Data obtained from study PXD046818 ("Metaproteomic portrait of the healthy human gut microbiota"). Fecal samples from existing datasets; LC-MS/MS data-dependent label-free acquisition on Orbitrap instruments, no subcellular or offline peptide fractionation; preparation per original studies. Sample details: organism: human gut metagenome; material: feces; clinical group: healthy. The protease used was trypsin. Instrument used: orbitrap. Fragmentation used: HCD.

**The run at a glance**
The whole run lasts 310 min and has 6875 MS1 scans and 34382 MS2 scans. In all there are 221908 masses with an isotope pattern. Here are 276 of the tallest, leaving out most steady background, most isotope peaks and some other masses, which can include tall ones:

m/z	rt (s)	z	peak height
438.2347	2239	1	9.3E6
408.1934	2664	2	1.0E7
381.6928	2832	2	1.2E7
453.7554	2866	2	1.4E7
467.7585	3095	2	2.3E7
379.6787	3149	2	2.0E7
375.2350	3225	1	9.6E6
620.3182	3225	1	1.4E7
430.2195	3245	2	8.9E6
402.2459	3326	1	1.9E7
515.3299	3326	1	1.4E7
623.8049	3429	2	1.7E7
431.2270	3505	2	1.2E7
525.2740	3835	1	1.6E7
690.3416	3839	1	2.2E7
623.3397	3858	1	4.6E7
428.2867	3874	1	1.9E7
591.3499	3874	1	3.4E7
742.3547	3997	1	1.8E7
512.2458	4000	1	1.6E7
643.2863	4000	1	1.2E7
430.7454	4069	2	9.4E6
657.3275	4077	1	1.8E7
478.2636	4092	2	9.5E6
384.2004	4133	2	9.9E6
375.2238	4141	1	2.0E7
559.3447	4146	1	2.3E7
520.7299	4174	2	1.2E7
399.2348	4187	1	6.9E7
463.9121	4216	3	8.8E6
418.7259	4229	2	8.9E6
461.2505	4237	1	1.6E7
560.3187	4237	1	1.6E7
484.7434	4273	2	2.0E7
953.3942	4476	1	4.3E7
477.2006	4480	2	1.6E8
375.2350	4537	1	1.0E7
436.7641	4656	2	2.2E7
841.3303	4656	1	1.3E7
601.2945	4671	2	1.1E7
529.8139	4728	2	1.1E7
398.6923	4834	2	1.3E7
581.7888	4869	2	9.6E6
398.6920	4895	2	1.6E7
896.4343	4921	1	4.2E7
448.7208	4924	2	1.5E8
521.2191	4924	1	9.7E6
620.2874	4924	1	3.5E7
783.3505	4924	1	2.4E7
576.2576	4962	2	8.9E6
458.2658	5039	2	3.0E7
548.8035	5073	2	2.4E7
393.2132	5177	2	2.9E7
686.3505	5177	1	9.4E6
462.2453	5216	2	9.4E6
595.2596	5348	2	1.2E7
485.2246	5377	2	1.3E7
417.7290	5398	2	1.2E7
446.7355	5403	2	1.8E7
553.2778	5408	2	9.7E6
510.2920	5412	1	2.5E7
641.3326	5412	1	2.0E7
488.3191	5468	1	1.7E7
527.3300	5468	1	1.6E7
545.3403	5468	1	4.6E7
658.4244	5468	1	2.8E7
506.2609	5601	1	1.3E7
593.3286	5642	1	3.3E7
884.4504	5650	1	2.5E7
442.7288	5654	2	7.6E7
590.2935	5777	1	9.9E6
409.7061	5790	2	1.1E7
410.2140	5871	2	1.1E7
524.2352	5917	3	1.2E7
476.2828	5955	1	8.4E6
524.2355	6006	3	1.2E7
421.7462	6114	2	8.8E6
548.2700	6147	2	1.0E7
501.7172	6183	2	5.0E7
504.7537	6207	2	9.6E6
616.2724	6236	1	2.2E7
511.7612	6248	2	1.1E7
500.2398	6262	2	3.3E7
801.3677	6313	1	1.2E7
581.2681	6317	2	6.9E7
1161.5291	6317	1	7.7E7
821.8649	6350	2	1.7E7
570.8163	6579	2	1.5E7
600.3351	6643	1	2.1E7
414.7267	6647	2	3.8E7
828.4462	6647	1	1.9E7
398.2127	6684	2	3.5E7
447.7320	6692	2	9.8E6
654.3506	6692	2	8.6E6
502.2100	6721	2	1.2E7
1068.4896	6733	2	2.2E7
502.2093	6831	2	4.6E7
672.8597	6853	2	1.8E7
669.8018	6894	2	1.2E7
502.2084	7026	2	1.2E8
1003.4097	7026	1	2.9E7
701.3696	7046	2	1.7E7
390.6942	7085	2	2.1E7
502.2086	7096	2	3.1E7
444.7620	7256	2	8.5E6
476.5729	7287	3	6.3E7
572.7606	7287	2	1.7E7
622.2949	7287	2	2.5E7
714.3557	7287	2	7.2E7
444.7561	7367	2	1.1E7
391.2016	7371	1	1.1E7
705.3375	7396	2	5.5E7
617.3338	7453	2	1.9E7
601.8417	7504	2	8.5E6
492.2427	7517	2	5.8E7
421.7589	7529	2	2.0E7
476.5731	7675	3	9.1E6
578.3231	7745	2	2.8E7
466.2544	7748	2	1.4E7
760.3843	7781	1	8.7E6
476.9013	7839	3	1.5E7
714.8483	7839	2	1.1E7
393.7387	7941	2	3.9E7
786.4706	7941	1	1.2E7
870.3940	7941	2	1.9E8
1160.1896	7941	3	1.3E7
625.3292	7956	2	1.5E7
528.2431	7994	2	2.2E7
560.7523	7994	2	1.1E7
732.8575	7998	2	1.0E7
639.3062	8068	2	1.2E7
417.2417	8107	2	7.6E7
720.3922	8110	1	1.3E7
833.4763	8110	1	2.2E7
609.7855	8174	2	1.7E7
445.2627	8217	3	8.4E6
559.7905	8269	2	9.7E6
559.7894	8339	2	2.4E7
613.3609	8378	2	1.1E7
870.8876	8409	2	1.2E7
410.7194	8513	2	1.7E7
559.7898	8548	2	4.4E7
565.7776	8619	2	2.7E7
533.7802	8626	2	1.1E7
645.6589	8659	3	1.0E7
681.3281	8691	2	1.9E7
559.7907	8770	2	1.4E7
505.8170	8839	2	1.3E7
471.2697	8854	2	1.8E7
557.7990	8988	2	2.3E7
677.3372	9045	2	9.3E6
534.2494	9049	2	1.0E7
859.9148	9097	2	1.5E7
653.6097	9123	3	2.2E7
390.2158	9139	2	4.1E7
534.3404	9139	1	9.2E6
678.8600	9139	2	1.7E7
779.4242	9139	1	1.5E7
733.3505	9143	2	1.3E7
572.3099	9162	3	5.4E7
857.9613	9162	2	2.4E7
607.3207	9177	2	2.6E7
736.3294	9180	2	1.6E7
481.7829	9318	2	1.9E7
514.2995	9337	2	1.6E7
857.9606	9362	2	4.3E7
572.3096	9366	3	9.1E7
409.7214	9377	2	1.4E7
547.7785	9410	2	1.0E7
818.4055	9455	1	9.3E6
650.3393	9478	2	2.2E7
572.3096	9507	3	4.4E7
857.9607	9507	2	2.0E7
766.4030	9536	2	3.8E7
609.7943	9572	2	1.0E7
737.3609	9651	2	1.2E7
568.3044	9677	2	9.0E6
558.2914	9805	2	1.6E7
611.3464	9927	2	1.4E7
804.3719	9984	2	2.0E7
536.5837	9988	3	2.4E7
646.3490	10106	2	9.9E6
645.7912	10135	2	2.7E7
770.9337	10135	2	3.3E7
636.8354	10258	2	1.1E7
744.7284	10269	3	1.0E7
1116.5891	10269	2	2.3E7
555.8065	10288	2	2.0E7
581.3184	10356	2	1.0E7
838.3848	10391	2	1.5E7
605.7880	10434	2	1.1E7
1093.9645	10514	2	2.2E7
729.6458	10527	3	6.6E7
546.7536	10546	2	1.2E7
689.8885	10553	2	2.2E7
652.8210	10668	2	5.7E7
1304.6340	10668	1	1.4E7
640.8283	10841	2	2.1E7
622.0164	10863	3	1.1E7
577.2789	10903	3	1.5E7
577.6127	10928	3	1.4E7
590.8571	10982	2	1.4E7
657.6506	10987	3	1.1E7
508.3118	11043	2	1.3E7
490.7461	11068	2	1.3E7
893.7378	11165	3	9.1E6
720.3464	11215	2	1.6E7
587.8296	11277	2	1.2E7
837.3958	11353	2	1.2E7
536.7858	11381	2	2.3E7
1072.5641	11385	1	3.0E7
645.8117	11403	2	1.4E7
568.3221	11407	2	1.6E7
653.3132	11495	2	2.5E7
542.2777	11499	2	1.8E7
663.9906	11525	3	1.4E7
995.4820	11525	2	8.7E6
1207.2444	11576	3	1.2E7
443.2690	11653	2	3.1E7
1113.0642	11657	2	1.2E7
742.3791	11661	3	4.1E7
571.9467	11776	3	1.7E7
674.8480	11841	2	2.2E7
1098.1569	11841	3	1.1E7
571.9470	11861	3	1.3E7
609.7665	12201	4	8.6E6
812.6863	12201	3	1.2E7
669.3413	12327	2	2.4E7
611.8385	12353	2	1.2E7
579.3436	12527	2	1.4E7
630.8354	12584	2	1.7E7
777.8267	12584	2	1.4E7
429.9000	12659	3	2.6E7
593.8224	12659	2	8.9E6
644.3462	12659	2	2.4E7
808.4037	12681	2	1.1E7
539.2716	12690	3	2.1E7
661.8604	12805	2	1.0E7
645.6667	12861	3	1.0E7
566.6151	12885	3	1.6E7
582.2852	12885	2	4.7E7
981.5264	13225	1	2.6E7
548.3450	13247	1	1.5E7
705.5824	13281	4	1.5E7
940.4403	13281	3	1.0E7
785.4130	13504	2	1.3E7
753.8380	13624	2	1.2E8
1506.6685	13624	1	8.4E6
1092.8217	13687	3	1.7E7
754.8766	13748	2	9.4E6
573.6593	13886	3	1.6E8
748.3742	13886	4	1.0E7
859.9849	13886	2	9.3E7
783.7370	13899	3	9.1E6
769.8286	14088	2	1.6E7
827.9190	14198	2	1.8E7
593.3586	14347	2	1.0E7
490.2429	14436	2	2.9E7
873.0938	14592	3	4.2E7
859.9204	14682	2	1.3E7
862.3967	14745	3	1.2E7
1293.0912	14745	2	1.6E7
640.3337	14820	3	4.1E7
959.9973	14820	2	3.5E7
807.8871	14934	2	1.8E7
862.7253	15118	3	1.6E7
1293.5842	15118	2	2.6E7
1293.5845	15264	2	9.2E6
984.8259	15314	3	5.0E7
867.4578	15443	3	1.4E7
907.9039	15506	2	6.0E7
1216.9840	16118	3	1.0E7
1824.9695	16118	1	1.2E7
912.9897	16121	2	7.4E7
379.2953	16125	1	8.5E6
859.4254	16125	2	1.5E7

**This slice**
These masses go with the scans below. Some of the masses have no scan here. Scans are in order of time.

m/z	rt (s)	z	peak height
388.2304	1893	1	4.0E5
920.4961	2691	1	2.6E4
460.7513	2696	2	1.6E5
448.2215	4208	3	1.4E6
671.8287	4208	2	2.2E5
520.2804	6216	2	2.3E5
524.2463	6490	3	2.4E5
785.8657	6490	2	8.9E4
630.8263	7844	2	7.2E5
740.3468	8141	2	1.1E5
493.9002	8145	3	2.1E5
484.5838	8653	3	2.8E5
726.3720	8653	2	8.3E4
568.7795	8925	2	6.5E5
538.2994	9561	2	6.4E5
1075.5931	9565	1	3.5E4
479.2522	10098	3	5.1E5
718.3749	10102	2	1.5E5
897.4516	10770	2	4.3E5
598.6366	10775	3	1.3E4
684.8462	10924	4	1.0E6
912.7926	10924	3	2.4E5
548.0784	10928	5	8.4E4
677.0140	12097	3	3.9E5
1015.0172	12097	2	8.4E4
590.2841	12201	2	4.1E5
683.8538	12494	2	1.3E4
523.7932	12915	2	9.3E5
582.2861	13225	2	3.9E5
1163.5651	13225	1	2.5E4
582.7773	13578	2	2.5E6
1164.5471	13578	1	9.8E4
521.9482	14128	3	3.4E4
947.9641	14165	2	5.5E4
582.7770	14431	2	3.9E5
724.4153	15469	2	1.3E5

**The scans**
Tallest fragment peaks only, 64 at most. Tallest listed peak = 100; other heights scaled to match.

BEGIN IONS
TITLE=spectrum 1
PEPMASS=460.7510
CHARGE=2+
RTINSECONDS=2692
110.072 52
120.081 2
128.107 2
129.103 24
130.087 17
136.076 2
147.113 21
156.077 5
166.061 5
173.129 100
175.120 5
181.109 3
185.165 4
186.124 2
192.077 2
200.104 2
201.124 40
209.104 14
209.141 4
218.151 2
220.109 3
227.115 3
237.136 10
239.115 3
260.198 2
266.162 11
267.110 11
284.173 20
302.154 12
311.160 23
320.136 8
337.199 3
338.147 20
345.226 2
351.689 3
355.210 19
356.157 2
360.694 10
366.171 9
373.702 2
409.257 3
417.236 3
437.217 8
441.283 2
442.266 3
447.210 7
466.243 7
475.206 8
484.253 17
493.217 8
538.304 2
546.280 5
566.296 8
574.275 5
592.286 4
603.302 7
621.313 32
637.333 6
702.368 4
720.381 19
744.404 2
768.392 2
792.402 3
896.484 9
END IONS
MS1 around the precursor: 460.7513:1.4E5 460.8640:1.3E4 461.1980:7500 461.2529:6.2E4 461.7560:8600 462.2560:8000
Proposed peptide: SLVHEAHK (0.99)
Peak identities: a2 (173.129); imm. H (110.072); b2 (201.124); y5 (621.313); y1-H2O (129.103); y5^2+ (311.160); y1 (147.113); y2 (284.173); internal HEA (338.147); y6 (720.381); y3 (355.210); y4 (484.253); y1-NH3 (130.087); internal AH (209.104); y5-H2O^2+ (302.154); internal HE (267.110); y2-H2O (266.162); internal VH (237.136); y6^2+ (360.694); b5 (566.296); internal VHEA (437.217); internal HEA-H2O (320.136); internal HEAH (475.206); y5-H2O (603.302); y4-H2O (466.243); b6 (637.333); internal VH-CO (209.141); y6-H2O (702.368); y3-H2O (337.199); internal AH-CO (181.109); internal HE-CO (239.115); y6-H2O^2+ (351.689); y7^2+ (417.236); a5 (538.304)

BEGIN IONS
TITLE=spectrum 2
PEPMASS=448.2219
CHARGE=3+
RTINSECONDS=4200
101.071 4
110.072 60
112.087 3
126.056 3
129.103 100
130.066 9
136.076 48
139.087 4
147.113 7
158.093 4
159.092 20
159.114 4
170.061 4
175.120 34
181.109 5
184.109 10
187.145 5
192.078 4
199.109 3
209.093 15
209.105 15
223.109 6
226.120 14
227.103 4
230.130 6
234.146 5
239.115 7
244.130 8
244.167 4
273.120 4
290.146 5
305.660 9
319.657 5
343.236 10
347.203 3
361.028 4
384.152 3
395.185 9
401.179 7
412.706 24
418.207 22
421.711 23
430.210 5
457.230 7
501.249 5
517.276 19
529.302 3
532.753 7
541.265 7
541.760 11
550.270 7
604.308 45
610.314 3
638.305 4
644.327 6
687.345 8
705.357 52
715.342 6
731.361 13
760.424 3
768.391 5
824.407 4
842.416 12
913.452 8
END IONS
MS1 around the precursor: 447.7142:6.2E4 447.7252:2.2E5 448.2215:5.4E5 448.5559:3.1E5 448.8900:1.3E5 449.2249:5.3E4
Proposed peptide: DKWAHTSVQDR (0.98)
Peak identities: imm. H (110.072); y6 (705.357); y5 (604.308); y1 (175.120); y7-H2O^2+ (412.706); y7^2+ (421.711); y3 (418.207); imm. W (159.092); y4 (517.276); internal AH (209.105); b2-H2O (226.120); y7 (842.416); y9-NH3^2+ (541.760); internal WAH (395.185); y8 (913.452); y6-H2O (687.345); b2 (244.130); y8^2+ (457.230); y9-H2O^2+ (541.265); y3-NH3 (401.179); y9^2+ (550.270); internal HT (239.115); internal AH-CO (181.109); b5^2+ (319.657); b3 (430.210); b4 (501.249); y2 (290.146); b2-NH3 (227.103); imm. Q (101.071); y1-NH3 (158.093); y2-NH3 (273.120); y7-H2O (824.407); b5 (638.305); a5 (610.314); imm. R-NH3 (112.087)

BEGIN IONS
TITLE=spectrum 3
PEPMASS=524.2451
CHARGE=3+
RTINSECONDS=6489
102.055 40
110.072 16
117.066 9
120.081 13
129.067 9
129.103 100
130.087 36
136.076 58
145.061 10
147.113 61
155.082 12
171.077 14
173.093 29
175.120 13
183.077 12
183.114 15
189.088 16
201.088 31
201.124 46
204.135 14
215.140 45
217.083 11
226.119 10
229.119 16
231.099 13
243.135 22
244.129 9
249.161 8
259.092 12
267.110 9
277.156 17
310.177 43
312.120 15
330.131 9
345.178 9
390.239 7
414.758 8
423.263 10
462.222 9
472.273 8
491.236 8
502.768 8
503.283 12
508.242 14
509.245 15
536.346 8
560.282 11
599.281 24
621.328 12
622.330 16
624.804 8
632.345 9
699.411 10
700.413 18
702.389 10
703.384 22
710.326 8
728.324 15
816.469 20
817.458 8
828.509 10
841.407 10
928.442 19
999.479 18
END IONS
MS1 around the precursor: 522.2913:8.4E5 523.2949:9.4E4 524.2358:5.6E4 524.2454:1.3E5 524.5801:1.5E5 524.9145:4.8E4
Proposed peptide: LEEAEASLEHEEGK (0.99)
Peak identities: y1-H2O (129.103); y1 (147.113); a2 (215.140); imm. E (102.055); y1-NH3 (130.087); y5 (599.281); b2 (243.135); y8 (928.442); y9 (999.479); imm. H (110.072); internal EEA-H2O (312.120); y6 (728.324); y2 (204.135); y7 (841.407); y4 (462.222); internal EEA (330.131); y9-H2O^2+ (491.236)

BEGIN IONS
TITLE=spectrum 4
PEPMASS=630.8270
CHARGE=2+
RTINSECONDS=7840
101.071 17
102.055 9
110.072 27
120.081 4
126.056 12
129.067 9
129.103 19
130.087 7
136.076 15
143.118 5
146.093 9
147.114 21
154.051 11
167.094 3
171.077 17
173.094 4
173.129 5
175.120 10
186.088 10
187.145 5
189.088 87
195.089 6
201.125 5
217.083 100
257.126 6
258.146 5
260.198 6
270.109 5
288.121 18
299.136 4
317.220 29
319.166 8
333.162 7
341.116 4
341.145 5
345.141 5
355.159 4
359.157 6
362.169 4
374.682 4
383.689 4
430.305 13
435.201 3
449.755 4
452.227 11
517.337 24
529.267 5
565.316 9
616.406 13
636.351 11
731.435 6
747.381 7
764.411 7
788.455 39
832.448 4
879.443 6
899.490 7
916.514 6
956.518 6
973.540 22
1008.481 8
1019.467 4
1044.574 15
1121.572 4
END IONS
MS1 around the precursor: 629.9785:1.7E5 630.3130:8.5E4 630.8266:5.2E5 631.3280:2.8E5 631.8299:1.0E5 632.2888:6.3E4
Proposed peptide: SEAGQGDVSIGIK (0.99)
Peak identities: b2 (217.083); a2 (189.088); y8 (788.455); y3 (317.220); y5 (517.337); y10 (973.540); y1 (147.114); y1-H2O (129.103); b3 (288.121); imm. Q (101.071); y11 (1044.574); y4 (430.305); y6 (616.406); internal GQ (186.088); internal AG (129.067); imm. E (102.055); y1-NH3 (130.087); y9-NH3 (899.490); internal AGQ (257.126); y7 (731.435); y9 (916.514); internal GDVS (359.157); y10-NH3 (956.518); y2 (260.198); internal SIG (258.146); b4 (345.141); b3-H2O (270.109); internal SI-CO (173.129); internal SI (201.125); y9-H2O^2+ (449.755)

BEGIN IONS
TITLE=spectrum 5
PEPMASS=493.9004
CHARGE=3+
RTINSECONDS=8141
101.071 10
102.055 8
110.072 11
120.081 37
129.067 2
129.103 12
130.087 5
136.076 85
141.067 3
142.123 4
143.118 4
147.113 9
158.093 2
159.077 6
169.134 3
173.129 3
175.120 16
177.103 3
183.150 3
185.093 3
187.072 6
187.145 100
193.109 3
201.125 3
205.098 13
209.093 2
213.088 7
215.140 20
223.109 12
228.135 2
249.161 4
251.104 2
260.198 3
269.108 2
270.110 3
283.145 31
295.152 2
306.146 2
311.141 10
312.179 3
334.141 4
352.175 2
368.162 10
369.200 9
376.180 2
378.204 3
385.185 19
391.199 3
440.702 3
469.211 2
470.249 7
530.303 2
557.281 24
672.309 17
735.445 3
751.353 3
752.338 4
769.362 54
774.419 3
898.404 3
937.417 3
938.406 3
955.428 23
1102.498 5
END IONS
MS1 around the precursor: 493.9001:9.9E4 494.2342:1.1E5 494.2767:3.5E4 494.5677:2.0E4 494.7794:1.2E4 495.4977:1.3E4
Proposed peptide: TLYFGEPDSTGHR (0.99)
Peak identities: a2 (187.145); imm. Y (136.076); y7 (769.362); imm. F (120.081); internal YF-CO (283.145); y5 (557.281); y9 (955.428); b2 (215.140); y7^2+ (385.185); y6 (672.309); y1 (175.120); internal FG (205.098); imm. H (110.072); internal YF (311.141); internal YFG (368.162); y3 (369.200); imm. E (102.055); internal PD (213.088); y4 (470.249); internal TG (159.077); internal GE (187.072); y10 (1102.498); y7-NH3 (752.338); internal FGE (334.141); y8-H2O^2+ (440.702); internal TG-H2O (141.067); internal PD-CO (185.093); y8 (898.404); y9-H2O (937.417); internal FG-CO (177.103); y7-H2O (751.353); y2 (312.179); y9-NH3 (938.406); b3 (378.204); y7-H2O^2+ (376.180); y3-NH3 (352.175); y9-H2O^2+ (469.211); y2-NH3 (295.152); y1-NH3 (158.093)

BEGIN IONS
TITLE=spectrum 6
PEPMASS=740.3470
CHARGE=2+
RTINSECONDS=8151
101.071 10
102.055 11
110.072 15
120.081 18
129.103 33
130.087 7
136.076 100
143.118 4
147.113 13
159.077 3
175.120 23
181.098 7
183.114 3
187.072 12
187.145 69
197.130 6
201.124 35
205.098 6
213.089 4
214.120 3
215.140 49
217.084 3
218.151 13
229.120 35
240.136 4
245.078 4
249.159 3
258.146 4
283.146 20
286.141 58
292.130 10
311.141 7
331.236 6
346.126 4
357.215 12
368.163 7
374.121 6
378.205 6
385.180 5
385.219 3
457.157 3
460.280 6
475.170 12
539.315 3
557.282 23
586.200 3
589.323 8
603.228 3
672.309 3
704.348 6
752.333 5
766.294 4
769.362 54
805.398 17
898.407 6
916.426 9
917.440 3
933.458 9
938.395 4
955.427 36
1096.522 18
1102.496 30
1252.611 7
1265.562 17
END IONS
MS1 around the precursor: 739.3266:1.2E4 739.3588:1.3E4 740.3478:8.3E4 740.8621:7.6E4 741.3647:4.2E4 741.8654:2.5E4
Same neutral mass as scan 5, at another charge and at about the same time. Recurring here: scan 5's b3, y1, y5, y6, y7, y8, y9 and y10.
Proposed peptide: TLYFGEPDSTGHR (0.99)
Peak identities: imm. Y (136.076); a2 (187.145); y7 (769.362); b2 (215.140); y9 (955.427); y10 (1102.496); y1 (175.120); y5 (557.282); internal YF-CO (283.146); imm. F (120.081); y11 (1265.562); imm. H (110.072); internal GE (187.072); imm. E (102.055); internal YFG (368.163); internal YF (311.141); internal FG (205.098); b3 (378.205); y8 (898.407); b2-H2O (197.130); y7-NH3 (752.333); internal PD (213.089); y9-NH3 (938.395); y6 (672.309); internal TG (159.077)

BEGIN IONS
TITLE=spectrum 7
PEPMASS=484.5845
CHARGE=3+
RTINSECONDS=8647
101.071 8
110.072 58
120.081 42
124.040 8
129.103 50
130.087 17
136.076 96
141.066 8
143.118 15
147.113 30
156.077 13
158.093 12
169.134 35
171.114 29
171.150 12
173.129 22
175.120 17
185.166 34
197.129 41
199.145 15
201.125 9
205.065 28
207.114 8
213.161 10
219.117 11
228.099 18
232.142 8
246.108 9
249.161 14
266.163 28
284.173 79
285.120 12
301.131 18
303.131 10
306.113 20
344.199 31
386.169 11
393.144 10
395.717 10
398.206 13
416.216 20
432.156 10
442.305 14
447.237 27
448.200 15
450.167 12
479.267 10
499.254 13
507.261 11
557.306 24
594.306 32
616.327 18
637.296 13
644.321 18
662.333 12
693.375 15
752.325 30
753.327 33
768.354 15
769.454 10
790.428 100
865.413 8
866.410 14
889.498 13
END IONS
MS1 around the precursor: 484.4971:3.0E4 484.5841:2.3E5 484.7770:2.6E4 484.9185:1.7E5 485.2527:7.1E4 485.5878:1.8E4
Proposed peptide: IGSTGM[+15.9949]VPVFYHK (0.99)
Peak identities: y6 (790.428); imm. Y (136.076); y2 (284.173); imm. H (110.072); y1-H2O (129.103); imm. F (120.081); internal VP (197.129); internal VP-CO (169.134); y4 (594.306); internal PVF (344.199); y1 (147.113); b2 (171.114); y2-H2O (266.163); internal GM[+15.9949] (205.065); y3 (447.237); internal TGM[+15.9949] (306.113); b5 (416.216); internal YH (301.131); b12-H2O^2+ (644.321); internal GST-H2O (228.099); y1-NH3 (130.087); y5 (693.375); internal FYH (448.200); a2 (143.118); y7 (889.498); b5-H2O (398.206); b6-CH4SO (499.254); internal PVFY (507.261); y6^2+ (395.717); internal GSTG (303.131); internal STGM[+15.9949] (393.144); internal GST (246.108)

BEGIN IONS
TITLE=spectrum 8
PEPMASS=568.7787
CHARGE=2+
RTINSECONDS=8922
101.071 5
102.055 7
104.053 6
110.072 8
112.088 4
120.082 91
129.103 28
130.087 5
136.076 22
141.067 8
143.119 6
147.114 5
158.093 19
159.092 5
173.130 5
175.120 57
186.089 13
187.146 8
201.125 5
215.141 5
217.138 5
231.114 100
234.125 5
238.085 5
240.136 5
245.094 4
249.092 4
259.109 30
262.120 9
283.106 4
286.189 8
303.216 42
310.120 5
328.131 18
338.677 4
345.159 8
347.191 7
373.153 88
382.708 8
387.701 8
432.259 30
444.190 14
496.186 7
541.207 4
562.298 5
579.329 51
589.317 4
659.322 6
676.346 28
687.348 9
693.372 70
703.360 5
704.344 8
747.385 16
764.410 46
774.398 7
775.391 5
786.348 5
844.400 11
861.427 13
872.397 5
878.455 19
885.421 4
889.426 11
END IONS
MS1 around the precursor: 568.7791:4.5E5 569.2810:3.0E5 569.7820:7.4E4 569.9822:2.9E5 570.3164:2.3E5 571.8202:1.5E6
Proposed peptide: [-17.0265]-QFNANFEKR (0.99)
Peak identities: a2 (231.114); imm. F (120.082); b3 (373.153); y5 (693.372); y1 (175.120); y4 (579.329); y6 (764.410); y2 (303.216); b2 (259.109); y3 (432.259); y5-NH3 (676.346); y1-NH3 (158.093); y7 (878.455); y6-NH3 (747.385); b4 (444.190); internal NA (186.089); y7-NH3 (861.427); internal FN (262.120); y2-NH3 (286.189); a3 (345.159); y6^2+ (382.708); imm. E (102.055); y5^2+ (347.191); internal FN-CO (234.125); imm. Q (101.071); y4-NH3 (562.298); imm. R-NH3 (112.088); y5-NH3^2+ (338.677); b5-NH3 (541.207)

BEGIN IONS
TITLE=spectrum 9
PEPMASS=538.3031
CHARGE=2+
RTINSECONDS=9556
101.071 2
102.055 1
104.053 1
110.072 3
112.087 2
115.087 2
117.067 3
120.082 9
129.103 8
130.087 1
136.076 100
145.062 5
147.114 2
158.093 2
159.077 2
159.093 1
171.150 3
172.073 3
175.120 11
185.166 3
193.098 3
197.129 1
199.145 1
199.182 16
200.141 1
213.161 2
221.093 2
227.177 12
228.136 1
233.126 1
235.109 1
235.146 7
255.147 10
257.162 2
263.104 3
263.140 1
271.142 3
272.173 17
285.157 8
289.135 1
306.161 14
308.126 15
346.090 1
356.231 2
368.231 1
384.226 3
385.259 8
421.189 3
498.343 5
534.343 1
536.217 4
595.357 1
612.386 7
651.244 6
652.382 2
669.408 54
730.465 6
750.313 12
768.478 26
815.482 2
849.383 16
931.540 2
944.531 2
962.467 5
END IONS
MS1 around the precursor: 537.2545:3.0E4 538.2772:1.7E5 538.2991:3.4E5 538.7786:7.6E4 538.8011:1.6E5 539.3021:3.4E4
Proposed peptide: SGYVGNIIPR (0.90)
Peak identities: imm. Y (136.076); y6 (669.408); y7 (768.478); y2 (272.173); b3 (308.126); y1 (175.120); y2-NH3 (255.147); internal GNI (285.157); y3 (385.259); y5 (612.386); internal YV-CO (235.146); y4 (498.343); b2 (145.062); internal GN (172.073); internal VGN (271.142); internal GY-CO (193.098); a2 (117.067); internal VGNI (384.226); y8 (931.540); y1-NH3 (158.093); internal GY (221.093); y6-NH3 (652.382); imm. R-NH3 (112.087); internal YV (263.140); y3-NH3 (368.231); internal NI (228.136); internal NI-CO (200.141); y5-NH3 (595.357)
Another precursor seems to contribute: ILVVDDDMR (2+, m/z 538.27): b2 (227.177); y2 (306.161); y3 (421.189); y4 (536.217); y5 (651.244); y6 (750.313); y7 (849.383); y8 (962.467)

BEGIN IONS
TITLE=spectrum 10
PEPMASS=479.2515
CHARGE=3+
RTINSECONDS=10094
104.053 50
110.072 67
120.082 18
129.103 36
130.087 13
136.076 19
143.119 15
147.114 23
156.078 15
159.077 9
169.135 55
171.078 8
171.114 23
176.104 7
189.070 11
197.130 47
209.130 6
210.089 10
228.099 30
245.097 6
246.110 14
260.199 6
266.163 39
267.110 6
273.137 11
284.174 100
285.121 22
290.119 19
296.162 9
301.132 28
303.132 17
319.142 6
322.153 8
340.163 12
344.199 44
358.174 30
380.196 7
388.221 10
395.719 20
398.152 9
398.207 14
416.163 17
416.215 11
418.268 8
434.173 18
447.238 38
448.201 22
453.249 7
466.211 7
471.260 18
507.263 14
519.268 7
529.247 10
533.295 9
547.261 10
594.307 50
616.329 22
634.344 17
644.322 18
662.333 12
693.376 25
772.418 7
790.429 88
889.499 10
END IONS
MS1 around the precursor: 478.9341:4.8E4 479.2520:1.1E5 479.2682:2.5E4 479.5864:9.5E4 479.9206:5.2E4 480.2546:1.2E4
Compared with scan 7, this peptide measures about 16.00 Da lighter. The peaks in common include that scan's y1, y2, y3, y4, y5, y6, y6^2+ and y7.
Proposed peptide: IGSTGMVPVFYHK (0.99)
Peak identities: y2 (284.174); y6 (790.429); imm. H (110.072); internal VP-CO (169.135); y4 (594.307); imm. M (104.053); internal VP (197.130); internal PVF (344.199); y2-H2O (266.163); y3 (447.238); y1-H2O (129.103); internal GST-H2O (228.099); internal YH (301.132); y5 (693.376); y1 (147.114); b2 (171.114); internal FYH (448.201); y6^2+ (395.719); imm. Y (136.076); internal TGM (290.119); internal PVFYH (644.322); imm. F (120.082); internal GSTG (303.132); a2 (143.119); internal PVFY (507.263); internal GST (246.110); b5-H2O (398.207); y1-NH3 (130.087); internal GM (189.070); internal YH-CO (273.137); b5 (416.215); b6 (547.261); a5 (388.221); b6-H2O (529.247); y7 (889.499); internal TG (159.077)

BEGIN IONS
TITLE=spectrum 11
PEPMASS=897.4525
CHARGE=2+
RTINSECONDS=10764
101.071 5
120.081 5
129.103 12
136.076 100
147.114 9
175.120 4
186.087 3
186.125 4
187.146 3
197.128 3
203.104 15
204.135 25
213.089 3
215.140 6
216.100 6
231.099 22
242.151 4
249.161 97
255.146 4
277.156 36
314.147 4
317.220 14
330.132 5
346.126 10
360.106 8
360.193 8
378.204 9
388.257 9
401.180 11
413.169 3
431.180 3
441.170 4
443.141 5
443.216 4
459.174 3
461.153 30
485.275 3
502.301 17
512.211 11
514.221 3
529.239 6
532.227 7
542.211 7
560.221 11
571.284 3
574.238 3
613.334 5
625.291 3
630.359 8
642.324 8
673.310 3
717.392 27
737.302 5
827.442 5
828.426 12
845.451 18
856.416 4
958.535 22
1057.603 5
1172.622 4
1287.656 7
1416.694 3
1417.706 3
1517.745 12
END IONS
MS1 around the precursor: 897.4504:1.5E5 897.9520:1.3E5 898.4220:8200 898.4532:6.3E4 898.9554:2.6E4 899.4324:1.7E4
Proposed peptide: YITEDDVIQSQNALGK (0.99)
Peak identities: imm. Y (136.076); a2 (249.161); b2 (277.156); internal TEDD (461.153); y7 (717.392); y2 (204.135); y9 (958.535); internal TE (231.099); y8 (845.451); y5 (502.301); internal TE-CO (203.104); y3 (317.220); y14 (1517.745); y8-NH3 (828.426); y1-H2O (129.103); internal SQNA (401.180); internal TED (346.126); y4 (388.257); b3 (378.204); y1 (147.114); b3-H2O (360.193); y6 (630.359); internal EDD (360.106); y12 (1287.656); internal IT (215.140); internal QS (216.100); y8-H2O (827.442); internal DDV (330.132); y10 (1057.603); b6 (737.302); y6-NH3 (613.334); imm. Q (101.071); internal DDVI (443.216); y2-H2O (186.125); internal IQ (242.151); y11 (1172.622); internal QNA (314.147); internal IT-H2O (197.128); internal NA (186.087); internal IT-CO (187.146); y13 13C (1417.706); y5-NH3 (485.275); internal EDDV (459.174); internal TE-H2O (213.089); y13 (1416.694)

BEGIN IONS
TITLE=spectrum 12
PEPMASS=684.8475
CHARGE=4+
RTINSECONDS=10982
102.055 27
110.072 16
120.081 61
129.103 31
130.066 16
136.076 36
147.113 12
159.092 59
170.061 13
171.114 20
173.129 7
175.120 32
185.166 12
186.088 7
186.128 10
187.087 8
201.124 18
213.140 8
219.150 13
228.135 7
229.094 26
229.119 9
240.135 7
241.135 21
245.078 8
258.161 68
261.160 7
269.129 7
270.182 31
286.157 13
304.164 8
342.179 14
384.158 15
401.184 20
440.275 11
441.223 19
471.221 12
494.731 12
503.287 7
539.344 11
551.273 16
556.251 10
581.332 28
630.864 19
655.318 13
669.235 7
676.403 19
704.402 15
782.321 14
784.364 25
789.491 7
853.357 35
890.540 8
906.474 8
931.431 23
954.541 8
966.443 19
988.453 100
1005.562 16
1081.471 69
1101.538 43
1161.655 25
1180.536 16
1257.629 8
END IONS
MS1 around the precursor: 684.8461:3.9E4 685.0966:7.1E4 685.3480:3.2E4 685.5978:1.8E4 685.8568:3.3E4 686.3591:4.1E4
Proposed peptide: NNLEVEDEEGSLFVGVDTIHVHKR (0.99)
Peak identities: imm. F (120.081); y1 (175.120); y10^2+ (581.332); imm. E (102.055); b2 (229.094); y10 (1161.655); y11^2+ (630.864); y5 (676.403); y8 (1005.562); imm. H (110.072); y12^2+ (704.402); b3 (342.179); b4 (471.221); y3 (440.275); y4 (539.344); internal FVG (304.164); y7 (890.540); y6 (789.491); y8^2+ (503.287)

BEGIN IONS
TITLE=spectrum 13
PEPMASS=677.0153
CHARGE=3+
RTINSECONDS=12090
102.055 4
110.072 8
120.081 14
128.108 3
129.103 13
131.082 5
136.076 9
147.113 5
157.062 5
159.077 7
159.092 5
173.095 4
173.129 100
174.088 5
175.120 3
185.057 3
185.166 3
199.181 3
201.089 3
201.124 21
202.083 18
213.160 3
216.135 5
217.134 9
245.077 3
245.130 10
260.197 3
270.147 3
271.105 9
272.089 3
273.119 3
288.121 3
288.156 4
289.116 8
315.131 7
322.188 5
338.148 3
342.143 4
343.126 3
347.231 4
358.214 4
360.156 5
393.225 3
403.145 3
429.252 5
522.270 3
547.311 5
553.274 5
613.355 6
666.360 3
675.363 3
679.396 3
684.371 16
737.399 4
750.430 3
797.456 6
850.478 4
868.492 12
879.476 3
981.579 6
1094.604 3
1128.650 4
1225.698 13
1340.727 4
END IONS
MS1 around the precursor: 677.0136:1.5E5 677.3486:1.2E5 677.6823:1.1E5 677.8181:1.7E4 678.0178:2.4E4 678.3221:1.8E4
Proposed peptide: SISNSAEDPFIAIHAESKL (0.99)
Peak identities: a2 (173.129); b2 (201.124); internal SN (202.083); y6 (684.371); imm. F (120.081); y11 (1225.698); y8 (868.492); internal PF (245.130); internal SNS-H2O (271.105); internal PF-CO (217.134); internal SNS (289.116); imm. H (110.072); internal SA (159.077); y11^2+ (613.355); y7 (797.456); y9 (981.579); internal PFIA (429.252); y5 (547.311); internal SK (216.135); internal SN-CO (174.088); internal DPF (360.156); internal SA-CO (131.082); internal AIH (322.188); y12 (1340.727); y3 (347.231); b3 (288.156); y10 (1128.650); y8-H2O (850.478); imm. E (102.055); internal AE-CO (173.095); internal PFI (358.214); internal SAE (288.121); internal ED (245.077); internal HAE (338.148); internal PFIAIH (679.396); internal AIHA (393.225); y2 (260.197); internal AE (201.089); b3-H2O (270.147); y6-H2O (666.360); internal SAED (403.145); internal NSA (273.119)

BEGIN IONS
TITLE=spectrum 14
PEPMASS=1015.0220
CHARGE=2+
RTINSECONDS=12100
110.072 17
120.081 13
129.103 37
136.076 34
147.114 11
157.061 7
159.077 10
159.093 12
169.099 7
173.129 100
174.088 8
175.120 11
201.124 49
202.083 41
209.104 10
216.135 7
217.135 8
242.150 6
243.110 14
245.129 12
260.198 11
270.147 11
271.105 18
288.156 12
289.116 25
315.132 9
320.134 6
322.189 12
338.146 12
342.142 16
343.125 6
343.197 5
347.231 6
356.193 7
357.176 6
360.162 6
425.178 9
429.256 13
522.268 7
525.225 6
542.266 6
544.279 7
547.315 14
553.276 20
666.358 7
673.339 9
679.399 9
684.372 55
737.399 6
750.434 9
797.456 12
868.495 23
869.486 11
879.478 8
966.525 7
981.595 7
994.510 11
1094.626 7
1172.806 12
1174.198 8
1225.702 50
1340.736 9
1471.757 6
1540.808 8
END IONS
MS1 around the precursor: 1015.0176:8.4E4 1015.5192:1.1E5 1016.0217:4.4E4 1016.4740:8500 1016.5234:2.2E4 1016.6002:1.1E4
Same neutral mass as scan 13, in a different charge state and at about the same time. Shared peaks include that scan's y2, y3, y5, y6, y7, y8, y11 and y12.
Proposed peptide: SISNSAEDPFIAIHAESKL (0.99)
Peak identities: a2 (173.129); y6 (684.372); y11 (1225.702); b2 (201.124); internal SN (202.083); internal SNS (289.116); y8 (868.495); internal SNS-H2O (271.105); imm. H (110.072); y5 (547.315); imm. F (120.081); internal HAE (338.146); internal PF (245.129); b3 (288.156); y7 (797.456); internal AIH (322.189); y2 (260.198); b3-H2O (270.147); internal HA (209.104); internal SA (159.077); internal PFIAIH (679.399); y12 (1340.736); internal HAES (425.178); internal SN-CO (174.088); internal PF-CO (217.135); y14 (1540.808); internal SK (216.135); y6-H2O (666.358); y3 (347.231); internal HAE-H2O (320.134); b6-H2O (542.266)

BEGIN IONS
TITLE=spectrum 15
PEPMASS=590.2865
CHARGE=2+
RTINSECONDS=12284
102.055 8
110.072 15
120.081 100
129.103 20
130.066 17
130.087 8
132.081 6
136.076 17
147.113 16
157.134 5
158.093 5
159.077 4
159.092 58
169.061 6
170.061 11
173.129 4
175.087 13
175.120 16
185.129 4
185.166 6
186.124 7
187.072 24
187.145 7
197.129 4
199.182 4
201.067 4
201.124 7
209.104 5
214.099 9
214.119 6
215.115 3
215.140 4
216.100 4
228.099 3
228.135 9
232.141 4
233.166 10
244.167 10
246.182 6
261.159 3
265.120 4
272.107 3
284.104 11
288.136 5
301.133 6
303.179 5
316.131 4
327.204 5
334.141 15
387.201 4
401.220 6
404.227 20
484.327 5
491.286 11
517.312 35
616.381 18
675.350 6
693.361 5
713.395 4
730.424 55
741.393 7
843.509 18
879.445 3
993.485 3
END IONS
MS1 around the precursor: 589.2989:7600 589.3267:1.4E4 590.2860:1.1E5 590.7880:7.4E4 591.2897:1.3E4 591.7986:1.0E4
Proposed peptide: WNWW[+15.9949]GSTVK (0.75)
Peak identities: imm. W (159.092); y1-H2O (129.103); y1 (147.113); y5 (491.286); b2-NH3 (284.104); y1-NH3 (130.087); y6-H2O (675.350); y2 (246.182); b2 (301.133); y6 (693.361); y7 (879.445); y8 (993.485)

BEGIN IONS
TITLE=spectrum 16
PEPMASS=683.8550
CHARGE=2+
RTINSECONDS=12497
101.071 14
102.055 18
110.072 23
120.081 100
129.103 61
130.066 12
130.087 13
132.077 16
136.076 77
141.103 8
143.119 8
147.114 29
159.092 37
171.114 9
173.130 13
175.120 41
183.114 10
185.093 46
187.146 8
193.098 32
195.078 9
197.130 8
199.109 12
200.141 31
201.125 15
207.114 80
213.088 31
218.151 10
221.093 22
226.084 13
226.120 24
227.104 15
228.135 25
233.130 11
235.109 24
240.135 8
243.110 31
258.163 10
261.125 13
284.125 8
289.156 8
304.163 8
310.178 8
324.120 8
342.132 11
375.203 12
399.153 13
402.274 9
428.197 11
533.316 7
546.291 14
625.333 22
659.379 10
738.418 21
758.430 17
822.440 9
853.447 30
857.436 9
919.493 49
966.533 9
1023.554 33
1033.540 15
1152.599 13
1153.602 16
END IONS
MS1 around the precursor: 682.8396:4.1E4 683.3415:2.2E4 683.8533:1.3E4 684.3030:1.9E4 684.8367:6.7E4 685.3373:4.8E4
Proposed peptide: GYLNPYILEER (0.99)
Peak identities: imm. Y (136.076); y7 (919.493); y1 (175.120); a2 (193.098); b2 (221.093); imm. E (102.055); y8 (1033.540); y4 (546.291); y5 (659.379); y6 (822.440); y2 (304.163)

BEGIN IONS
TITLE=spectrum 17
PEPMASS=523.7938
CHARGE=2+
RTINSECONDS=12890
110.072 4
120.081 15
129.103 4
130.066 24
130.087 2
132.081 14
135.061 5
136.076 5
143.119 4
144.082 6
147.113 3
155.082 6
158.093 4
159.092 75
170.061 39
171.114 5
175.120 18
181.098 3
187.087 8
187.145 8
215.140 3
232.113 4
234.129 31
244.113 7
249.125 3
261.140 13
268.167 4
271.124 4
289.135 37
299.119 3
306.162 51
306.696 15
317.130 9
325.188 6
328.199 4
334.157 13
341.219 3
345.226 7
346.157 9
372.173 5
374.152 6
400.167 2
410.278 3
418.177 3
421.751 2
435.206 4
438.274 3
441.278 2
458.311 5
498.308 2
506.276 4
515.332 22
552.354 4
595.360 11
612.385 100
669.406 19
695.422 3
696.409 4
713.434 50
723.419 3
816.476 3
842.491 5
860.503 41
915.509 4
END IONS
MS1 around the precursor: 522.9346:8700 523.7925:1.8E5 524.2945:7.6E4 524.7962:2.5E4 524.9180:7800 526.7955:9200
Proposed peptide: WFTPGIGLR (0.99)
Peak identities: y6 (612.385); imm. W (159.092); a2 (306.162); y7 (713.434); y8 (860.503); y5 (515.332); y1 (175.120); imm. F (120.081); y6^2+ (306.696); b2 (334.157); y6-NH3 (595.360); y3 (345.226); internal PGIG (325.188); internal PG (155.082); y8-H2O (842.491); internal GI (171.114); y4 (458.311); y3-NH3 (328.199); internal PGI (268.167); b3 (435.206); y1-NH3 (158.093); y7-NH3 (696.409); internal GI-CO (143.119); internal FT (249.125); internal PGIGL (438.274); y7-H2O (695.422); internal GIGL (341.219); y5-NH3 (498.308); y8-H2O^2+ (421.751)

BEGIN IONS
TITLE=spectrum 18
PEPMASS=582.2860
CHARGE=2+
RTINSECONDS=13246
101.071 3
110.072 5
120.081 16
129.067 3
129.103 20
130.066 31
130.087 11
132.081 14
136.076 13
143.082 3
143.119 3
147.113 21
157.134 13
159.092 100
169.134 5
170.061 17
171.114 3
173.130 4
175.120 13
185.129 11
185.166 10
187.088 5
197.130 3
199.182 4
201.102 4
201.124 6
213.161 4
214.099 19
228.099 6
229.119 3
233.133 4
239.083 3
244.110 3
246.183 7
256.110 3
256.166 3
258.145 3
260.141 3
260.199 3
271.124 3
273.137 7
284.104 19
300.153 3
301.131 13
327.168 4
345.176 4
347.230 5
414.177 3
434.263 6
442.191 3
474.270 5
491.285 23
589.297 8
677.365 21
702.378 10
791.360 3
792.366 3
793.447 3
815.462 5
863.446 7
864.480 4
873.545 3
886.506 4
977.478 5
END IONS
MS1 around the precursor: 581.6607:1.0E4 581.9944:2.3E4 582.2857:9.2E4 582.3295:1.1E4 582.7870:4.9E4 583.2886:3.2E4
Proposed peptide: WNWWGSTVK (0.99)
Peak identities: imm. W (159.092); y5 (491.285); y6 (677.365); y1 (147.113); y1-H2O (129.103); b2-NH3 (284.104); b2 (301.131); y1-NH3 (130.087); y7 (863.446); y2 (246.183); a2 (273.137); internal TV (201.124); y4 (434.263); y3 (347.230); internal TV-CO (173.130); internal GSTV (345.176); internal WG (244.110)

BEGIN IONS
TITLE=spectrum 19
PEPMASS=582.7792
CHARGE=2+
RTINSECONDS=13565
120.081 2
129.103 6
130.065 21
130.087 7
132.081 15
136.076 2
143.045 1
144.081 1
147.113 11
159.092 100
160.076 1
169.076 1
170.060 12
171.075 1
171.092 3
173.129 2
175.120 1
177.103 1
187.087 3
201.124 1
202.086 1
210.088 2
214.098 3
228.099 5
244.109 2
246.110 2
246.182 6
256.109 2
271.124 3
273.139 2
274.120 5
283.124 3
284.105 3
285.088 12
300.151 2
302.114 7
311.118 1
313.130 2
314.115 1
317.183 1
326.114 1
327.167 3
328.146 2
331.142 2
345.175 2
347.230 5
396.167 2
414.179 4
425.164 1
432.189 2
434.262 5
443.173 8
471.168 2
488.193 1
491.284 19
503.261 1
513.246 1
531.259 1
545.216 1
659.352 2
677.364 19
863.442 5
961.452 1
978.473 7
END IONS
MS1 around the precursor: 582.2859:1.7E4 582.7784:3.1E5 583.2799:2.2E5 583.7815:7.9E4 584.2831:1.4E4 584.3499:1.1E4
Against scan 18, the neutral mass is about 0.99 Da heavier. The peaks in common include that scan's y1, y2, y3, y4, y5, y6 and y7. Shifted by that mass: that scan's b2 to 302.114.
Proposed peptide: WN[+0.9840]WWGSTVK (0.99)
Peak identities: imm. W (159.092); y6 (677.364); y5 (491.284); b2-NH3 (285.088); y1 (147.113); y8 (978.473); y1-NH3 (130.087); b2 (302.114); y2 (246.182); y1-H2O (129.103); y4 (434.262); internal GST-H2O (228.099); a2 (274.120); y7 (863.442); y3 (347.230); b2-H2O (284.105); internal GSTV (345.175); internal TV-CO (173.129); internal GST (246.110); internal WG (244.109); internal WGS (331.142); b3-NH3 (471.168); internal WGST (432.189); y6-H2O (659.352); internal WGS-H2O (313.130); internal N[+0.9840]WWG (545.216); b3 (488.193); y8-NH3 (961.452); internal TV (201.124)

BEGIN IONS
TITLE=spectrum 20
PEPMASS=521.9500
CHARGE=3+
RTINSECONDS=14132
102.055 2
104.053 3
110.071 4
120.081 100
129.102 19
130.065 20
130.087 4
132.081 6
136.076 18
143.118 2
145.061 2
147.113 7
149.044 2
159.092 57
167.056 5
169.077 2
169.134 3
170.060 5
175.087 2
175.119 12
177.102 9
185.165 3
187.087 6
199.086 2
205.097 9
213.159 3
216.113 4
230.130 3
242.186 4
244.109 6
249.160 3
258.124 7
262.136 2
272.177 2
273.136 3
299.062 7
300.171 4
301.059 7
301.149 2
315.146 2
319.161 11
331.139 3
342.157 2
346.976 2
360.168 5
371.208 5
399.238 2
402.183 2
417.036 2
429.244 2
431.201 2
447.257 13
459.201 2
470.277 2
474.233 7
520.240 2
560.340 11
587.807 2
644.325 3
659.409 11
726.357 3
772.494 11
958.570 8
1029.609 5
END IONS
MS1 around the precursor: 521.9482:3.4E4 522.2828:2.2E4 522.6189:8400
Proposed peptide: FGSGWAWLVLKGDK (0.99)
Peak identities: imm. F (120.081); imm. W (159.092); y1-H2O (129.102); y4 (447.257); y6 (659.409); y5 (560.340); y7 (772.494); y3 (319.161); b2 (205.097); a2 (177.102); y8 (958.570); y1 (147.113); internal WA (258.124); b2-H2O (187.087); internal GW (244.109); y9 (1029.609); internal AWL (371.208); internal GW-CO (216.113); internal WL (300.171); internal LK (242.186); y1-NH3 (130.087); internal LV (213.159); b4-H2O (331.139); internal LV-CO (185.165); internal WA-CO (230.130); internal GS (145.061); internal GWA (315.146); y3-H2O (301.149); internal AWLV (470.277); internal WL-CO (272.177); y4-H2O (429.244); internal WLV (399.238)

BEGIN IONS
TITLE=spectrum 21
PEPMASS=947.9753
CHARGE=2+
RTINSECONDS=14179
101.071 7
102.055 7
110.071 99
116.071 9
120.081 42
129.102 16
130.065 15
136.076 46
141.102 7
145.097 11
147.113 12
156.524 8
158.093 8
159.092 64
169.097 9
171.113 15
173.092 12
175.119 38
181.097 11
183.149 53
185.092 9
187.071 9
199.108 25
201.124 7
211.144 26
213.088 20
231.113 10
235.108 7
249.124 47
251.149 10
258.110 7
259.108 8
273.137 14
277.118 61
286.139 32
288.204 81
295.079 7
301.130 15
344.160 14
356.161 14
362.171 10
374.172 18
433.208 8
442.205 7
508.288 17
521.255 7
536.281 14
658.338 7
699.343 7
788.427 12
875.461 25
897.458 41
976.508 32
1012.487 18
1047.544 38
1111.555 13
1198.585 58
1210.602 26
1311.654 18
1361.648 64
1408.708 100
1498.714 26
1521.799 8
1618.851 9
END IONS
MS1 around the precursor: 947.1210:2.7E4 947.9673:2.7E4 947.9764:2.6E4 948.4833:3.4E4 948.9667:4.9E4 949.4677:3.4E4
Proposed peptide: EFPLPTYATSGSAGLDLR (0.90)
Peak identities: y14 (1408.708); y2 (288.204); b14-H2O (1361.648); b2 (277.118); internal PL-CO (183.149); a2 (249.124); imm. Y (136.076); imm. F (120.081); y11 (1047.544); y1 (175.119); internal GLD (286.139); y10 (976.508); internal PL (211.144); y12 (1210.602); y9 (875.461); internal PT (199.108); b3 (374.172); y13 (1311.654); internal GL (171.113); b3-H2O (356.161); internal PTY-H2O (344.160); internal AT (173.092); y8 (788.427); internal PT-H2O (181.097); internal AT-CO (145.097); internal PTY (362.171); y16 (1618.851); y15 (1521.799); internal PTYA (433.208); y1-NH3 (158.093); b2-H2O (259.108); internal YA (235.108); a1 (102.055)

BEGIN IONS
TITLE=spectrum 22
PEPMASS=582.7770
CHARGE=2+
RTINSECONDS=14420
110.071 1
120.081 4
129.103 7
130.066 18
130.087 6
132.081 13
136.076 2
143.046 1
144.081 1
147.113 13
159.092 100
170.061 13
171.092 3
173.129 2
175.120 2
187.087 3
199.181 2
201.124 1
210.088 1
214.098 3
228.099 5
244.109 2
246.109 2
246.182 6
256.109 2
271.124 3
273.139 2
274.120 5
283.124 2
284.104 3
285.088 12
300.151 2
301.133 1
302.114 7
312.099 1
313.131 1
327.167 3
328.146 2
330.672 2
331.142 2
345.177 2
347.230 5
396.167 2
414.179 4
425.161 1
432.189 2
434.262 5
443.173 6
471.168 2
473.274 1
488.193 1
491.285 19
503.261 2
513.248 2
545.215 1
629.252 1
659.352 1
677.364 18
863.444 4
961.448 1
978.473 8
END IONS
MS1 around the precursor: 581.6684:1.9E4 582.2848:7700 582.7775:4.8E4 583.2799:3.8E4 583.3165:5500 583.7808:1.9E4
The same precursor as scan 19, but 14 min later. The peaks in common include scan 19's y1, y2, y3, y4, y5, y6, y7 and y8.
Proposed peptide: WN[+0.9840]WWGSTVK (0.99)
Peak identities: imm. W (159.092); y5 (491.285); y6 (677.364); y1 (147.113); b2-NH3 (285.088); y8 (978.473); y1-H2O (129.103); b2 (302.114); y2 (246.182); y1-NH3 (130.087); y4 (434.262); internal GST-H2O (228.099); y3 (347.230); a2 (274.120); y7 (863.444); b2-H2O (284.104); internal WG (244.109); internal GST (246.109); internal GSTV (345.177); internal WGS (331.142); internal TV-CO (173.129); y6-NH3^2+ (330.672); b3-NH3 (471.168); internal WGST (432.189); y8-NH3 (961.448); internal N[+0.9840]WWG (545.215); y5-H2O (473.274); internal TV (201.124); y6-H2O (659.352); internal WGS-H2O (313.131); b3 (488.193)

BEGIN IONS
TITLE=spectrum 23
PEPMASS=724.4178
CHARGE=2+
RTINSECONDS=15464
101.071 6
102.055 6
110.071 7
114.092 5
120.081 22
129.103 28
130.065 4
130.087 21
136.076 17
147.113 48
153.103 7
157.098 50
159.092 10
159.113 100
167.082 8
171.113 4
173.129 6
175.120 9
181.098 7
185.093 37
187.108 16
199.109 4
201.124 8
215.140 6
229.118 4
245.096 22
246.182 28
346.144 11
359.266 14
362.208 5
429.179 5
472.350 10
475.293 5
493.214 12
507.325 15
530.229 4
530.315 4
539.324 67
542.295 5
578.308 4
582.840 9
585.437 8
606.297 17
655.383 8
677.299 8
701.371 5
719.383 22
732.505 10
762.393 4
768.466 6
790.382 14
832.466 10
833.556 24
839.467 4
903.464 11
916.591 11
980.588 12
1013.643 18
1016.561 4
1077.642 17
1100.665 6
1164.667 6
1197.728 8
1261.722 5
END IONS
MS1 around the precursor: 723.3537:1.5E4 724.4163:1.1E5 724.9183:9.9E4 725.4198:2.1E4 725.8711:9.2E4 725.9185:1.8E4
Proposed peptide: SVPSPM[+15.9949]TFLLLVK (0.99)
Peak identities: a2 (159.113); y9^2+ (539.324); internal PS-CO (157.098); y1 (147.113); internal PS (185.093); y2 (246.182); y1-H2O (129.103); y7 (833.556); internal PM[+15.9949]TFLL (719.383); imm. F (120.081); internal PM[+15.9949] (245.096); y1-NH3 (130.087); y9-CH4SO (1013.643); internal PM[+15.9949]TFL (606.297); y9 (1077.642); b2 (187.108); y9-CH4SO^2+ (507.325); y3 (359.266); y8 (980.588); internal PM[+15.9949]TF (493.214); y8-CH4SO (916.591); internal PM[+15.9949]T (346.144); y6 (732.505); y4 (472.350); y10^2+ (582.840); y11-CH4SO (1197.728); internal PS-H2O (167.082); internal PSPM[+15.9949]TF (677.299); y5 (585.437); y10 (1164.667); internal PSPM[+15.9949] (429.179); internal TFL (362.208); y11 (1261.722); internal TFLL (475.293); y9-H2O^2+ (530.315); internal PSPM[+15.9949]T (530.229)

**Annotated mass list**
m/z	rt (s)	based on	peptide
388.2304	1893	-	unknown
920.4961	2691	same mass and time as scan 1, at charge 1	SLVHEAHK
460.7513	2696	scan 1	SLVHEAHK
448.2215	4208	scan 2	DKWAHTSVQDR
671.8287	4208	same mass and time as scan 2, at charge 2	DKWAHTSVQDR
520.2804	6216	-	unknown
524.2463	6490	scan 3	LEEAEASLEHEEGK
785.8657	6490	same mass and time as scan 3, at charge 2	LEEAEASLEHEEGK
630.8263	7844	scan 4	SEAGQGDVSIGIK
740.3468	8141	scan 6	TLYFGEPDSTGHR
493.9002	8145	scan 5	TLYFGEPDSTGHR
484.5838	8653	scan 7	IGSTGM[+15.9949]VPVFYHK
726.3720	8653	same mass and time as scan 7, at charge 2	IGSTGM[+15.9949]VPVFYHK
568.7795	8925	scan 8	[-17.0265]-QFNANFEKR
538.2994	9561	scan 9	SGYVGNIIPR
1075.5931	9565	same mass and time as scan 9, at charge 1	SGYVGNIIPR
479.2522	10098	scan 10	IGSTGMVPVFYHK
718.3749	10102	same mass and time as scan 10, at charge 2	IGSTGMVPVFYHK
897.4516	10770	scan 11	YITEDDVIQSQNALGK
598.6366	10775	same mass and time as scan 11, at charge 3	YITEDDVIQSQNALGK
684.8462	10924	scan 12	NNLEVEDEEGSLFVGVDTIHVHKR
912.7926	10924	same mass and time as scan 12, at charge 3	NNLEVEDEEGSLFVGVDTIHVHKR
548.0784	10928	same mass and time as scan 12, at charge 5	NNLEVEDEEGSLFVGVDTIHVHKR
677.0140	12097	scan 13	SISNSAEDPFIAIHAESKL
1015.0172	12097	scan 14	SISNSAEDPFIAIHAESKL
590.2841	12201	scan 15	WNWW[+15.9949]GSTVK (uncertain)
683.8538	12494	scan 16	GYLNPYILEER
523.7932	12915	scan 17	WFTPGIGLR
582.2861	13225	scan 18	WNWWGSTVK
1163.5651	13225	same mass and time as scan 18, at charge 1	WNWWGSTVK
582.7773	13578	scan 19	WN[+0.9840]WWGSTVK
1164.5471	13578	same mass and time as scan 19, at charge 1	WN[+0.9840]WWGSTVK
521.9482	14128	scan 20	FGSGWAWLVLKGDK
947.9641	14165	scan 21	EFPLPTYATSGSAGLDLR
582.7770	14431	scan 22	WN[+0.9840]WWGSTVK
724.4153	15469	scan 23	SVPSPM[+15.9949]TFLLLVK